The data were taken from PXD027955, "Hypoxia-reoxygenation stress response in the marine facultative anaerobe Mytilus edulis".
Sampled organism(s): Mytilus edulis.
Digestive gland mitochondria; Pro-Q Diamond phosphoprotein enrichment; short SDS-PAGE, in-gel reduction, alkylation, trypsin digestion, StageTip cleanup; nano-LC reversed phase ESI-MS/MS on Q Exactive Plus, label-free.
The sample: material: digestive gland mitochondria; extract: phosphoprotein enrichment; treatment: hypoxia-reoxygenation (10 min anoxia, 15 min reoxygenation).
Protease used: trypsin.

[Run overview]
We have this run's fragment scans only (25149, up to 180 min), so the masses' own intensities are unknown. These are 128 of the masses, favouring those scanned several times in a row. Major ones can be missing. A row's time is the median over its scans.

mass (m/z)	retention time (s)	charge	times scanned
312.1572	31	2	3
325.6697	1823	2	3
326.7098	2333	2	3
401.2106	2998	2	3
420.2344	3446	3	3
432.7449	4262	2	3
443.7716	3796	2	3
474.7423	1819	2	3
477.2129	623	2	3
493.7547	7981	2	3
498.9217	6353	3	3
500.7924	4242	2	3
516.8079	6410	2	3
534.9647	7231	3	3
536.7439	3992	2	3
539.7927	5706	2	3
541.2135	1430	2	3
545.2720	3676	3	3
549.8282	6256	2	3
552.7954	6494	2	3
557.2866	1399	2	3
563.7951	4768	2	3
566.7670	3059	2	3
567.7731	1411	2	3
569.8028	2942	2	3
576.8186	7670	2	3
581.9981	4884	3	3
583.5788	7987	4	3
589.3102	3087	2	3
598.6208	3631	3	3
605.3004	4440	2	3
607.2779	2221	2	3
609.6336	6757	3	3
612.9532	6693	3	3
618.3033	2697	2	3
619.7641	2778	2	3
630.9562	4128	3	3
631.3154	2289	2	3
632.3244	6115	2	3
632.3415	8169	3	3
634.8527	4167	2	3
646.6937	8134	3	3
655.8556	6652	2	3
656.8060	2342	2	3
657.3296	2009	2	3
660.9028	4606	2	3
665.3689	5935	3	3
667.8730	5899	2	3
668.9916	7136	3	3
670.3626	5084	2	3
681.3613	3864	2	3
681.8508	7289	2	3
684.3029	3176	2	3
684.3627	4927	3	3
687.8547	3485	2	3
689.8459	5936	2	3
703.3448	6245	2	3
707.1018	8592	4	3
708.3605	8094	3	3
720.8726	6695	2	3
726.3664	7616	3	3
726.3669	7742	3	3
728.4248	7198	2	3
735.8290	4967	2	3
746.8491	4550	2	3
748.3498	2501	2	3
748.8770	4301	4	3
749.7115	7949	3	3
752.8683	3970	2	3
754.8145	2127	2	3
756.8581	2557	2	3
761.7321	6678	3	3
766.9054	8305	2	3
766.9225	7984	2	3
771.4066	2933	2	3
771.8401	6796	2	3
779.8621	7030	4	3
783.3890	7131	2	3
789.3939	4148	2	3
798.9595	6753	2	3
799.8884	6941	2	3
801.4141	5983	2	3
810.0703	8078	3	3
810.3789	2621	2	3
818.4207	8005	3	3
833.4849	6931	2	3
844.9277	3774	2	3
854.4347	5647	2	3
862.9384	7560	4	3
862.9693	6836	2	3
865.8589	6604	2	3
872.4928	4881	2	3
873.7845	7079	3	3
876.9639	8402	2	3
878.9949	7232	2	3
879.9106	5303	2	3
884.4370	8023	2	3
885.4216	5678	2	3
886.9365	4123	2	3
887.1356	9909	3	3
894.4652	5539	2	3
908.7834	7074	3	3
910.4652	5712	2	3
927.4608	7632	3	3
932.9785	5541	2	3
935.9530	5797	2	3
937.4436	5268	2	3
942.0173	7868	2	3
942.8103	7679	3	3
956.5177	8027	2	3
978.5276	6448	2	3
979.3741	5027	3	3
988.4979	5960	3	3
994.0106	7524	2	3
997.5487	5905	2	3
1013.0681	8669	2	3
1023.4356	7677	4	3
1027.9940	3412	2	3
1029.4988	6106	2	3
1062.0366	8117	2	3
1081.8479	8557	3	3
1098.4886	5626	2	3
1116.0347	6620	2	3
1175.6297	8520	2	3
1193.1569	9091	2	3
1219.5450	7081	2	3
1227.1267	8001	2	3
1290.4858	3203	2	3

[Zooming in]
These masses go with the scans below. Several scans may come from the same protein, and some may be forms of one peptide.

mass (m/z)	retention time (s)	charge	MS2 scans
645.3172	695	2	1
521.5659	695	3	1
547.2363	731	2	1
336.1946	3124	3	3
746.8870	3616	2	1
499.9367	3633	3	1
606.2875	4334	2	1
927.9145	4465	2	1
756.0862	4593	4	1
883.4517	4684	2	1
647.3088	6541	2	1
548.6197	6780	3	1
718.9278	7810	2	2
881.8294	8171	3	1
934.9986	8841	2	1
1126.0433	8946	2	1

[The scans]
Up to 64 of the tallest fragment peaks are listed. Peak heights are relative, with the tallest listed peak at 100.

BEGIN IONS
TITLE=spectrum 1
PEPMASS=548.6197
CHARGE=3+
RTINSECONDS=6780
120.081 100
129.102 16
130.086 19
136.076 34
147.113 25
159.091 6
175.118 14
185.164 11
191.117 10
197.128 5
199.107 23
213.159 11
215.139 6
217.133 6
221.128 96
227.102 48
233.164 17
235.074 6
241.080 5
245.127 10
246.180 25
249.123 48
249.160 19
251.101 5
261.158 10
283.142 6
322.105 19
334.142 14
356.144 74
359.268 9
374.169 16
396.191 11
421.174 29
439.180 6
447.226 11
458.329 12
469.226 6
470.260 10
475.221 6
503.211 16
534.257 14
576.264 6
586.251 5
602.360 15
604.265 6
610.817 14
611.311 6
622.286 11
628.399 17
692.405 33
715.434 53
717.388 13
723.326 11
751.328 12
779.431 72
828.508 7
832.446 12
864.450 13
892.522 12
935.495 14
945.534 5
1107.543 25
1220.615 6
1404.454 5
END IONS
ID: IFYLGDAFDKDLAR (0.99)
Ions assigned: 120.081 [imm(F)], 136.076 [imm(Y)], 1107.543 [y10], 233.164 [a2], 602.360 [y5], 935.495 [y8], 175.118 [y1], 610.817 [y11^2+], 717.388 [y6], 864.450 [y7], 261.158 [b2], 1220.615 [y11]
Likely also present: TFFPEEISSM[+15.9949]VLVK (3+, m/z 548.28): 147.113 [y1], 246.180 [y2], 249.123 [b2], 396.191 [b3], 458.329 [y4], 622.286 [b5], 751.328 [b6], 779.431 [y7]

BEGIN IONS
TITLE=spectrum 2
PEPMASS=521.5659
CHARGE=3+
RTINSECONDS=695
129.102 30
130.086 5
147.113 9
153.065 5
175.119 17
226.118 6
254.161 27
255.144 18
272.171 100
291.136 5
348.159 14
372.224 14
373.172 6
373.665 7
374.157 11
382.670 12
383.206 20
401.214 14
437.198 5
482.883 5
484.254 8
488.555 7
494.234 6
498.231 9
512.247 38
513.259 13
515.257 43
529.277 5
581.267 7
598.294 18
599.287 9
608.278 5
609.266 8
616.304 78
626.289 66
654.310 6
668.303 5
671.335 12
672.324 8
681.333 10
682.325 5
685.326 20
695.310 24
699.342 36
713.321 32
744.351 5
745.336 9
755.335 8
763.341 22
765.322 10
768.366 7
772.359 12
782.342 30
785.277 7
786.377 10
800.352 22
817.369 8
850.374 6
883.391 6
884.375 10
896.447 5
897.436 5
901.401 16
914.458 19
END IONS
ID: RPEENSSM[+15.9949]TNEPR (0.99)
Ions assigned: 272.171 [y2], 616.304 [y5], 626.289 [b5], 515.257 [y4], 512.247 [b4], 699.342 [y6-CH4SO], 713.321 [b6], 782.342 [b7-H2O], 254.161 [b2], 695.310 [b6-H2O], 800.352 [b7], 763.341 [y6], 383.206 [b3], 685.326 [a6], 598.294 [y5-H2O], 255.144 [y2-NH3], 175.119 [y1], 348.159 [b6-H2O^2+], 401.214 [y3], 772.359 [a7], 786.377 [y7-CH4SO], 745.336 [y6-H2O], 498.231 [y4-NH3], 484.254 [a4], 609.266 [b5-NH3], 883.391 [b8-CH4SO], 850.374 [y7], 494.234 [b4-H2O], 373.172 [y6-H2O^2+], 608.278 [b5-H2O]

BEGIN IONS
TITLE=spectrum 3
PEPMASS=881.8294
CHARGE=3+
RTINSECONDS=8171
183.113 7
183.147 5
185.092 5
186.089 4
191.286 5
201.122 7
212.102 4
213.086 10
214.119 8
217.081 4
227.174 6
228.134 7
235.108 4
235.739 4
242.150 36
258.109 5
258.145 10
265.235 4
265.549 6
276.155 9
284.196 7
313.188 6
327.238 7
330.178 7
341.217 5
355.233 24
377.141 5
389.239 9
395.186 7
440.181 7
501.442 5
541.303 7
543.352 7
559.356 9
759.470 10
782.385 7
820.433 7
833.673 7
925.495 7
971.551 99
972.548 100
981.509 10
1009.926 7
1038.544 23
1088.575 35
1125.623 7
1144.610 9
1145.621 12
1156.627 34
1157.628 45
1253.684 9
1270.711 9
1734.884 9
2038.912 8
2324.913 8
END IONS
ID: AGIILVNINPLYRPDELQYALEK picked at isotope +1 (0.90)
Ions assigned: 242.150 [b3], 355.233 [b4], 1038.544 [y17^2+], 981.509 [y16^2+], 258.145 [y2-H2O], 1734.884 [y14], 1144.610 [y19^2+], 389.239 [y3], 276.155 [y2], 327.238 [a4]

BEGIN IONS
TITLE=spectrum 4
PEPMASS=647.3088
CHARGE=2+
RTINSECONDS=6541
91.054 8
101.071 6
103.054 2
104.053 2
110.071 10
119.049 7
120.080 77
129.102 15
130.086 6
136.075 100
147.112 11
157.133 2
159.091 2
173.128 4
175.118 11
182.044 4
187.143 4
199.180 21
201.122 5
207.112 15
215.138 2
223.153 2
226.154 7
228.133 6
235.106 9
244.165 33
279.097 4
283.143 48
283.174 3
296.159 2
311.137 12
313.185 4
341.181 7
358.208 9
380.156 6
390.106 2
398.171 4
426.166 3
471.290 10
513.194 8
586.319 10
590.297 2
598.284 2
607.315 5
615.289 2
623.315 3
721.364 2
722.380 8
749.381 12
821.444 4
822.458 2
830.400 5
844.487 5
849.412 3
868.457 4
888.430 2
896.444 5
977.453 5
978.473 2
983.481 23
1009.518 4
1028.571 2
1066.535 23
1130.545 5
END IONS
ID: YFSFYDLNPK (0.99)
Ions assigned: 136.075 [imm(Y)], 120.080 [imm(F)], 283.143 [a2], 244.165 [y2], 983.481 [y8], 129.102 [y1-H2O], 207.112 [FS-CO internal], 311.137 [b2], 749.381 [y6], 147.112 [y1], 586.319 [y5], 471.290 [y4], 235.106 [FS internal], 358.208 [y3], 513.194 [SFYD internal], 226.154 [y2-H2O], 341.181 [y3-NH3], 130.086 [y1-NH3], 380.156 [b3-H2O], 228.133 [LN internal], 1130.545 [y9], 896.444 [y7], 398.171 [b3], 279.097 [YD internal], 426.166 [FYD internal]

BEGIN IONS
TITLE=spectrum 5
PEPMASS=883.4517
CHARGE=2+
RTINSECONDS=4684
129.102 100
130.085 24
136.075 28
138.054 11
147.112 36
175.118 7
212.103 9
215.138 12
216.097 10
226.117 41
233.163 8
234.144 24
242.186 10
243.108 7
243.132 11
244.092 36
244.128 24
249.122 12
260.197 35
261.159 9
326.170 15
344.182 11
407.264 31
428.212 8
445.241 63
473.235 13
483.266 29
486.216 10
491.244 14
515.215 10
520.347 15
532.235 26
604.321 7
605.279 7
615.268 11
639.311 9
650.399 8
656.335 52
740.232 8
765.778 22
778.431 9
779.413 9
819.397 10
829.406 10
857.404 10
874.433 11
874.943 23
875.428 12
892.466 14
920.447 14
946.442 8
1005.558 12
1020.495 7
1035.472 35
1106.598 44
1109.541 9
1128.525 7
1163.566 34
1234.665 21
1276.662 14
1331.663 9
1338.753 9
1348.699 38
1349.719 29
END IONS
ID: SSDKNQTLNEELFLK (0.99)
Ions assigned: 129.102 [y1-H2O], 1106.598 [y9], 1348.699 [y11], 147.112 [y1], 260.197 [y2], 407.264 [y3], 532.235 [b5], 130.085 [y1-NH3], 874.943 [parent-NH3^2+], 1234.665 [y10], 520.347 [y4], 892.466 [y7], 1005.558 [y8], 615.268 [b11-NH3^2+], 242.186 [y2-H2O], 857.404 [b8-NH3], 486.216 [LNEE internal], 778.431 [y6]

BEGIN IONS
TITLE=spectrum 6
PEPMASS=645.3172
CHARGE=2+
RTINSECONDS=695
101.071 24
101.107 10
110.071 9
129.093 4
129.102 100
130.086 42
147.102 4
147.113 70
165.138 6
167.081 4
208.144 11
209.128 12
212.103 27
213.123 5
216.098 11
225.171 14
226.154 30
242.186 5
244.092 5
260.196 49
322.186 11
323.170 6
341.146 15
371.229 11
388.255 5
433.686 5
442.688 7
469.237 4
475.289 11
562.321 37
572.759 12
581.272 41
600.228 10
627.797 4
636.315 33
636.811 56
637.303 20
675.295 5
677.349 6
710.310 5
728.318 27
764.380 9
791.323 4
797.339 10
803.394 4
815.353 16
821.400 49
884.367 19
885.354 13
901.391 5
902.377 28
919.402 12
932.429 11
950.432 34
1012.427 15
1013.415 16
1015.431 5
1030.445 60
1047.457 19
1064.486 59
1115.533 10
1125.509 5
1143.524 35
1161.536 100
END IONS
ID: KPNEGSDSSQLK (0.99)
Ions assigned: 129.102 [y1-H2O], 1161.536 [y11], 147.113 [y1], 1030.445 [b10], 1064.486 [y10], 636.811 [parent-NH3^2+], 821.400 [y8], 260.196 [y2], 130.086 [y1-NH3], 581.272 [y11^2+], 562.321 [y5], 1143.524 [b11], 950.432 [y9], 636.315 [parent-H2O^2+], 226.154 [b2], 902.377 [b9], 728.318 [b7], 212.103 [PN internal], 101.071 [imm(Q)], 884.367 [b9-H2O], 1047.457 [y10-NH3], 1013.415 [b10-NH3], 815.353 [b8], 341.146 [PNE internal], 1012.427 [b10-H2O], 885.354 [b9-NH3], 572.759 [y11-NH3^2+], 209.128 [b2-NH3], 208.144 [b2-H2O], 371.229 [y3-NH3], 932.429 [y9-H2O], 475.289 [y4], 322.186 [b3-H2O], 216.098 [SQ internal], 1115.533 [a11], 797.339 [b8-H2O], 600.228 [PNEGSD internal], 101.107 [a1], 764.380 [y7], 442.688 [b9-H2O^2+], 323.170 [b3-NH3], 677.349 [y6], 242.186 [y2-H2O], 1125.509 [b11-H2O], 710.310 [b7-H2O], 388.255 [y3], 244.092 [NE internal], 803.394 [y8-H2O], 469.237 [b4]

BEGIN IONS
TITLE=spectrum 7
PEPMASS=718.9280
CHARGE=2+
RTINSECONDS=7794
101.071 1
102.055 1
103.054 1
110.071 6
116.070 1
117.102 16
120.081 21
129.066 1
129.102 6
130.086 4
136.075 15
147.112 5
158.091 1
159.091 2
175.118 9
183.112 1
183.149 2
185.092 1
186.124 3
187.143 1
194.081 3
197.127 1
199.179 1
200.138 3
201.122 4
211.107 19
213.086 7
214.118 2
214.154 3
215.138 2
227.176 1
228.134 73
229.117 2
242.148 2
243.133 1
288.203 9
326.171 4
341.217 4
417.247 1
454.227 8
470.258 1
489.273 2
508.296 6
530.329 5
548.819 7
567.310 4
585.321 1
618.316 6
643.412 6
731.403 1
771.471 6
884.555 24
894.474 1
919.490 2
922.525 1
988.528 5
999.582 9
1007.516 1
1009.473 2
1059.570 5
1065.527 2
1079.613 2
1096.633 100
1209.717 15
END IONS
ID: VQIPDLQILELR (0.99)
Ions assigned: 1096.633 [y9], 228.134 [b2], 884.555 [y7], 211.107 [b2-NH3], 1209.717 [y10], 175.118 [y1], 288.203 [y2], 999.582 [y8], 454.227 [QIPD internal], 213.086 [PD internal], 548.819 [y9^2+], 771.471 [y6], 643.412 [y5], 530.329 [y4], 201.122 [DL-CO internal], 341.217 [b3], 567.310 [PDLQI internal], 326.171 [IPD internal], 200.138 [a2], 214.154 [QI-CO internal], 242.148 [QI internal], 215.138 [LE-CO internal], 229.117 [DL internal], 1079.613 [y9-NH3], 227.176 [IL internal], 417.247 [y3], 101.071 [imm(Q)], 102.055 [imm(E)], 185.092 [PD-CO internal], 243.133 [LE internal], 158.091 [y1-NH3], 199.179 [IL-CO internal], 470.258 [DLQI internal]

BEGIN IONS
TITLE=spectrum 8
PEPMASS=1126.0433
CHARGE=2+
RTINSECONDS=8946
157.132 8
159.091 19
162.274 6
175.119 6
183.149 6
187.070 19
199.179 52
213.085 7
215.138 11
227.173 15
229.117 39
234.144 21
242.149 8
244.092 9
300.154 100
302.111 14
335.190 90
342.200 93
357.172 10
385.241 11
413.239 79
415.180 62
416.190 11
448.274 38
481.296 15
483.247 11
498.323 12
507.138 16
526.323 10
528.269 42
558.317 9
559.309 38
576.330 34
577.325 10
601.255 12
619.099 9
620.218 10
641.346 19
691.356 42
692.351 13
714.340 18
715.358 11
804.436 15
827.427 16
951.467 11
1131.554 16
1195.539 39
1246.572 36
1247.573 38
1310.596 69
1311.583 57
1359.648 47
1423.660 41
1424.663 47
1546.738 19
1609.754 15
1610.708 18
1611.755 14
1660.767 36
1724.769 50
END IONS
ID: LIDALDWLDDEM[+15.9949]LDQITSK picked at isotope +1 (0.99)
Ions assigned: 300.154 [IDA internal], 342.200 [b3], 335.190 [y3], 413.239 [b4], 1310.596 [y11], 415.180 [DALD internal], 199.179 [a2], 1724.769 [y14], 1424.663 [y12 iso1], 1359.648 [y12-CH4SO], 691.356 [y6], 1423.660 [y12], 229.117 [ID internal], 1195.539 [y10], 448.274 [y4], 1247.573 [y11-CH4SO iso1], 559.309 [y5-NH3], 1246.572 [y11-CH4SO], 1660.767 [y14-CH4SO], 576.330 [y5], 234.144 [y2], 641.346 [b6], 159.091 [imm(W)], 187.070 [DA internal], 1131.554 [y10-CH4SO], 827.427 [b7], 507.138 [DDEM[+15.9949] internal], 804.436 [y7], 1609.754 [y13], 227.173 [b2], 302.111 [DW internal], 498.323 [a5], 951.467 [y8], 385.241 [a4], 215.138 [IT internal], 357.172 [LDQ internal], 526.323 [b5], 558.317 [y5-H2O], 244.092 [DQ internal], 242.149 [QI internal]

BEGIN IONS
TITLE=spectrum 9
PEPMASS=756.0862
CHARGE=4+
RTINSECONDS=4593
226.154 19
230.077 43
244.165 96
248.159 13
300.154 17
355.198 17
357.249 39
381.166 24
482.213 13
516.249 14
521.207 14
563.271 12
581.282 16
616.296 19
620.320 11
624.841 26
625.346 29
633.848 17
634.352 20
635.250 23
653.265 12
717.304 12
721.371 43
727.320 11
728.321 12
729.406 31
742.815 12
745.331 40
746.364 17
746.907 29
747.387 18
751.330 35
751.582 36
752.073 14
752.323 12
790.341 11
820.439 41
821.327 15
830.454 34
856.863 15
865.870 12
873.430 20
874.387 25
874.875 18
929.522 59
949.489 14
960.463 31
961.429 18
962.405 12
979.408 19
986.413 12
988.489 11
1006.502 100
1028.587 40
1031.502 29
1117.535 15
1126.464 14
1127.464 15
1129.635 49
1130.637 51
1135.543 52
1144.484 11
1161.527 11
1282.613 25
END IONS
ID: EGSGAHNWGTFKDDLDEEASKENEEPK picked at isotope +2 (0.90)
Ions assigned: 244.165 [y2], 745.331 [y6], 751.582 [parent-NH3^4+ iso1], 751.330 [parent-NH3^4+], 960.463 [y8], 1031.502 [y9], 874.387 [y15^2+], 635.250 [b7-H2O], 873.430 [y7], 979.408 [b10-H2O], 226.154 [y2-H2O], 616.296 [y5], 355.198 [y3-H2O], 1127.464 [b11-NH3], 856.863 [b16-H2O^2+], 821.327 [b8-H2O], 1126.464 [b11-H2O], 516.249 [y9^2+], 521.207 [b6-H2O], 865.870 [b16^2+], 986.413 [b18-NH3^2+], 653.265 [b7], 728.321 [y6-NH3], 742.815 [b14-H2O^2+], 727.320 [y6-H2O], 1144.484 [b11]

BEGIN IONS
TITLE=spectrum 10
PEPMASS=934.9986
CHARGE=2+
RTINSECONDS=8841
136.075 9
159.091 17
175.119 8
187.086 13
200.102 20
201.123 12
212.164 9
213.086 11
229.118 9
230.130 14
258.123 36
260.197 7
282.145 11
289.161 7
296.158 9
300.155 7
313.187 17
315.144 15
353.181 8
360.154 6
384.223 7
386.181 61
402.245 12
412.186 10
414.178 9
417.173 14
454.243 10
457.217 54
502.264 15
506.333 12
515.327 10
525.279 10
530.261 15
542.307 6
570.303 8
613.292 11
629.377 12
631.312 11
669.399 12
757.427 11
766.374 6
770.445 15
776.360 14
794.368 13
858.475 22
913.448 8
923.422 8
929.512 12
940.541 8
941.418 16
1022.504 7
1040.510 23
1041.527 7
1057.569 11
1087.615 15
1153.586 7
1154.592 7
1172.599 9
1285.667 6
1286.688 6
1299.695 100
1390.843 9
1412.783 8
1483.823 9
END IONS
ID: AWQALPDFGITYFVIK (0.99)
Ions assigned: 1299.695 [y11], 386.181 [b3], 457.217 [b4], 258.123 [b2], 200.102 [QA internal], 313.187 [QAL internal], 159.091 [imm(W)], 1087.615 [y9], 770.445 [y6], 530.261 [PDFGI internal], 315.144 [WQ internal], 230.130 [a2], 506.333 [y4], 669.399 [y5], 213.086 [PD internal], 631.312 [PDFGIT internal], 412.186 [TYF internal], 1483.823 [y13], 136.075 [imm(Y)], 570.303 [b5], 940.541 [y8], 1412.783 [y12], 260.197 [y2], 542.307 [a5], 360.154 [PDF internal]

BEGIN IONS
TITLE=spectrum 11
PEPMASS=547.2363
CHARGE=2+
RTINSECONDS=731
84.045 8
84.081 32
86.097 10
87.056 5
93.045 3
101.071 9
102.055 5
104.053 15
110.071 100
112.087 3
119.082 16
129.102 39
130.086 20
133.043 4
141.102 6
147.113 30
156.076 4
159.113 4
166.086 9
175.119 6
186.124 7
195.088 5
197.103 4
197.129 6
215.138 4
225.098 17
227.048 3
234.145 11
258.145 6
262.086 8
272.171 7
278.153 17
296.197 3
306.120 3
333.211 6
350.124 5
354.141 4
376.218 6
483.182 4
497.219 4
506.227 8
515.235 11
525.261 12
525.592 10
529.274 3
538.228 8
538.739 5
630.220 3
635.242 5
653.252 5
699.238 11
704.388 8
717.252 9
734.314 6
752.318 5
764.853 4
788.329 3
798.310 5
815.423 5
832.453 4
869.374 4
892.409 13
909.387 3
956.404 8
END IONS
ID: HSEEM[+15.9949]SVMK (0.99)
Ions assigned: 110.071 [imm(H)], 129.102 [y1-H2O], 84.081 [imm(K-NH3)], 147.113 [y1], 130.086 [y1-NH3], 225.098 [b2], 278.153 [y2], 104.053 [imm(M)], 892.409 [y8-CH4SO], 515.235 [parent-CH4SO^2+], 699.238 [b6-H2O], 717.252 [b6], 84.045 [imm(E-H2O)], 538.228 [parent-H2O^2+], 956.404 [y8], 102.055 [imm(E)], 653.252 [b6-CH4SO], 350.124 [b6-H2O^2+], 752.318 [b7-CH4SO], 798.310 [b7-H2O], 354.141 [b3], 483.182 [b4], 197.103 [a2], 869.374 [y7], 630.220 [b5]

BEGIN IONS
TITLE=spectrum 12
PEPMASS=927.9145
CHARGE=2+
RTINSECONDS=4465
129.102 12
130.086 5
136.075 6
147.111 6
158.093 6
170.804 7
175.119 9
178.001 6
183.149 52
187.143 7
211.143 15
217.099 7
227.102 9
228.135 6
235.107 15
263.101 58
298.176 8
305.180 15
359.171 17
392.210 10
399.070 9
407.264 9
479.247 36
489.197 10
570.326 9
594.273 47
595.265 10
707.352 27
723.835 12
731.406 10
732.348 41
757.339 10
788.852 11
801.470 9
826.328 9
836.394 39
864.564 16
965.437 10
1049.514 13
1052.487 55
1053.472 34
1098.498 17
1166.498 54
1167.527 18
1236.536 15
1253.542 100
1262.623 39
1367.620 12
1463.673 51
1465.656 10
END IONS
ID: FDEPLSNSEEIDSSSAK (0.99)
Ions assigned: 1253.542 [y12], 263.101 [b2], 1052.487 [y10], 1166.498 [y11], 183.149 [PL-CO internal], 1463.673 [y14], 594.273 [y6], 732.348 [y14^2+], 836.394 [y8], 479.247 [y5], 707.352 [y7], 211.143 [PL internal], 305.180 [y3], 1236.536 [y12-NH3], 235.107 [a2], 129.102 [y1-H2O], 723.835 [y14-NH3^2+], 392.210 [y4], 965.437 [y9], 489.197 [b4], 227.102 [EP internal], 298.176 [PLS internal], 147.111 [y1], 130.086 [y1-NH3]

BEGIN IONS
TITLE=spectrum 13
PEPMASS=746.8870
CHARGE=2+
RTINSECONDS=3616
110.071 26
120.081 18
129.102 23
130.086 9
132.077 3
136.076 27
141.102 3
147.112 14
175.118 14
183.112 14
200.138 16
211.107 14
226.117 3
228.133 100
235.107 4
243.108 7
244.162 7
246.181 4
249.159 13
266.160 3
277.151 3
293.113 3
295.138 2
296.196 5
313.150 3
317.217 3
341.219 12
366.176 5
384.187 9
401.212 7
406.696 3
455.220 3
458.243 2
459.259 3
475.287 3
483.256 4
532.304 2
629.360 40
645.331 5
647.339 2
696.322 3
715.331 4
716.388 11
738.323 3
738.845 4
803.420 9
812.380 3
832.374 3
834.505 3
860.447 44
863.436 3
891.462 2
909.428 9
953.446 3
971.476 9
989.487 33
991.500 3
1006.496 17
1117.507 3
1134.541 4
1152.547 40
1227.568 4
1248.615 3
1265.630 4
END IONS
ID: LNIYEGSSPGGTAVK (0.99)
Ions assigned: 228.133 [b2], 860.447 [y10], 1152.547 [y12], 629.360 [y7], 989.487 [y11], 136.076 [imm(Y)], 129.102 [y1-H2O], 200.138 [a2], 147.112 [y1], 211.107 [b2-NH3], 341.219 [b3], 716.388 [y8], 803.420 [y9], 130.086 [y1-NH3], 971.476 [y11-H2O], 384.187 [PGGTA internal], 483.256 [PGGTAV internal], 1134.541 [y12-H2O], 1265.630 [y13], 246.181 [y2], 313.150 [PGGT internal], 475.287 [y5], 293.113 [YE internal], 1248.615 [y13-NH3], 317.217 [y3], 532.304 [y6]

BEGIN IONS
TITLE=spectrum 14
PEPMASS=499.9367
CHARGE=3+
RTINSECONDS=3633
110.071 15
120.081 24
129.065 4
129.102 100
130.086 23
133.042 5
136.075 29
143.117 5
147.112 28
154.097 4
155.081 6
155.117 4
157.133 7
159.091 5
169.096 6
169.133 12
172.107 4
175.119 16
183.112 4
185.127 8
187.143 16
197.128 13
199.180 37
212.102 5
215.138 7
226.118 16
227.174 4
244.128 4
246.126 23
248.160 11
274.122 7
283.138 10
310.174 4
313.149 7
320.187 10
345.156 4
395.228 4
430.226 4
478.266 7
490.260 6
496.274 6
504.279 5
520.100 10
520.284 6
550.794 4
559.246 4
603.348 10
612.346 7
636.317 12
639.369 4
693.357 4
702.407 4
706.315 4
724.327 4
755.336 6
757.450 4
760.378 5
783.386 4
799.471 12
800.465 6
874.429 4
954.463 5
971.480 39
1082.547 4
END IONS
ID: LIGDKPNTYTFTK (0.99)
Ions assigned: 129.102 [y1-H2O], 971.480 [y8], 199.180 [a2], 136.075 [imm(Y)], 147.112 [y1], 120.081 [imm(F)], 130.086 [y1-NH3], 636.317 [y11^2+], 248.160 [y2], 478.266 [y4-H2O], 313.149 [PNT internal], 496.274 [y4], 760.378 [y6], 954.463 [y8-NH3], 874.429 [y7], 395.228 [y3], 227.174 [b2], 1082.547 [y9-NH3], 724.327 [PNTYTF internal]

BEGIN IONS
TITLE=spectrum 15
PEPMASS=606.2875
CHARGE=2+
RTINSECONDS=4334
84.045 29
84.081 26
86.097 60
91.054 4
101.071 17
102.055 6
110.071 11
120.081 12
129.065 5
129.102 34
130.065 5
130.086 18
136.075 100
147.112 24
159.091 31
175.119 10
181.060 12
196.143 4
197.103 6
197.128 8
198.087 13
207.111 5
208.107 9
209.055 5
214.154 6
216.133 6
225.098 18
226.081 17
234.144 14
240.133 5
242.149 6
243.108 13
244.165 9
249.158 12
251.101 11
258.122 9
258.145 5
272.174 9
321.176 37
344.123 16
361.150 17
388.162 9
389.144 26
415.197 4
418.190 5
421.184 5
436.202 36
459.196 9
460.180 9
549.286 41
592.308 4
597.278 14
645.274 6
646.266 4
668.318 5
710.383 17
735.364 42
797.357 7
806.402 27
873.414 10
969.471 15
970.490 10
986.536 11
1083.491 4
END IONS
ID: QNYAWLDSSK (0.99)
Ions assigned: 136.075 [imm(Y)], 86.097 [imm(L/I)], 735.364 [y6], 549.286 [y5], 321.176 [y3], 436.202 [y4], 129.102 [y1-H2O], 159.091 [imm(W)], 84.045 [imm(Q-NH3)], 806.402 [y7], 84.081 [imm(K-NH3)], 389.144 [b3-NH3], 147.112 [y1], 130.086 [y1-NH3], 225.098 [b2-H2O], 226.081 [b2-NH3], 101.071 [a1], 969.471 [y8], 597.278 [parent-H2O^2+], 234.144 [y2], 243.108 [b2], 459.196 [b4-H2O], 460.180 [b4-NH3], 258.122 [AW internal], 388.162 [b3-H2O], 645.274 [b5-H2O], 216.133 [y2-H2O], 418.190 [y4-H2O], 421.184 [YAW internal], 415.197 [WLD internal], 646.266 [b5-NH3]

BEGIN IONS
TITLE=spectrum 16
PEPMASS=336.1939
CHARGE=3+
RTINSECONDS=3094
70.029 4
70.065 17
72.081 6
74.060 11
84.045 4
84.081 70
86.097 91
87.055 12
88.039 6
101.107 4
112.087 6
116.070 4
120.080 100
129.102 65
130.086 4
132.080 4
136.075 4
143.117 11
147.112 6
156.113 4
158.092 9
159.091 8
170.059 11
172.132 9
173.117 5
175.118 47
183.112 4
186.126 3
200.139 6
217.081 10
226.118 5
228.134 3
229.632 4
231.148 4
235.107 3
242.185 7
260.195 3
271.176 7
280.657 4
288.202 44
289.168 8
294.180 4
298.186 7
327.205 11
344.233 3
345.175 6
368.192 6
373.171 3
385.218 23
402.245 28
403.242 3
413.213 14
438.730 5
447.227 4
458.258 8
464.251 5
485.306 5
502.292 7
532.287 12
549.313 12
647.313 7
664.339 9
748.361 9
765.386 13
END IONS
ID: LKTDFNLR (0.99)
Ions assigned: 120.080 [imm(F)], 86.097 [imm(L/I)], 84.081 [imm(K-NH3)], 175.118 [y1], 288.202 [y2], 402.245 [y3], 385.218 [y3-NH3], 765.386 [y6], 532.287 [y4-NH3], 87.055 [imm(N)], 549.313 [y4], 74.060 [imm(T)], 217.081 [TD internal], 748.361 [y6-NH3], 158.092 [y1-NH3], 664.339 [y5], 458.258 [b4], 242.185 [b2], 271.176 [y2-NH3], 647.313 [y5-NH3], 112.087 [imm(R-NH3)], 345.175 [KTD internal], 88.039 [imm(D)], 200.139 [NL-CO internal], 438.730 [y7-NH3^2+], 101.107 [imm(K)], 229.632 [b4^2+], 228.134 [NL internal]

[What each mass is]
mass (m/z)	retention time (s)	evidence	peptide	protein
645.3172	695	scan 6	KPNEGSDSSQLK	SERBP1 (A0A8S3RNN3)
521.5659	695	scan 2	RPEENSSM[+15.9949]TNEPR	SERBP1 (A0A8S3RNN3)
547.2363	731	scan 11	HSEEM[+15.9949]SVMK	FERMT2 (A0A8S3PYD6)
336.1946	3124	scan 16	LKTDFNLR	SERBP1 (A0A8S3RNN3)
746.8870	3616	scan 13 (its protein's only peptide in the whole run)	LNIYEGSSPGGTAVK	CUB domain-containing protein (A0A8S3S528) (rests on one peptide)
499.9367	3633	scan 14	LIGDKPNTYTFTK	Fatty acyl-CoA reductase (A0A8S3T3I4)
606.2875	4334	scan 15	QNYAWLDSSK	FERMT2 (A0A8S3PYD6)
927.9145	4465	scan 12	FDEPLSNSEEIDSSSAK	Fatty acyl-CoA reductase (A0A8S3T3I4)
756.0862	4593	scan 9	EGSGAHNWGTFKDDLDEEASKENEEPK picked at isotope +2	SERBP1 (A0A8S3RNN3)
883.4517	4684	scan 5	SSDKNQTLNEELFLK	FERMT2 (A0A8S3PYD6)
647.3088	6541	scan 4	YFSFYDLNPK	FERMT2 (A0A8S3PYD6)
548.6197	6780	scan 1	IFYLGDAFDKDLAR	DED domain-containing protein (A0A8S3TK12)
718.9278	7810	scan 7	VQIPDLQILELR	FERMT2 (A0A8S3PYD6)
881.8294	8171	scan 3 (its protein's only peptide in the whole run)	AGIILVNINPLYRPDELQYALEK picked at isotope +1	Medium-chain acyl-CoA ligase ACSF2, mitochondrial (A0A8S3V004) (rests on one peptide)
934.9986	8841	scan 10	AWQALPDFGITYFVIK	FERMT2 (A0A8S3PYD6)
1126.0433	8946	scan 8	LIDALDWLDDEM[+15.9949]LDQITSK picked at isotope +1	Fatty acyl-CoA reductase (A0A8S3T3I4)

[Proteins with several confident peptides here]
- Scans 2, 6, 9 and 16: 4 peptides of SERBP1 (MEDL_24695, A0A8S3RNN3). These scans cover residues 112-124, 189-215 and 264-283 of its 325 residues.
- Scans 4, 5, 7, 10, 11 and 15: 6 peptides of FERMT2 (MEDL_4522, A0A8S3PYD6). These scans cover residues 90-101, 123-131, 263-272, 291-300, 554-569 and 652-666 of its 672 residues.
- Scans 8, 12 and 14: 3 peptides of Fatty acyl-CoA reductase (MEDL_39053, A0A8S3T3I4). These scans cover residues 121-137 and 198-229 of its 536 residues.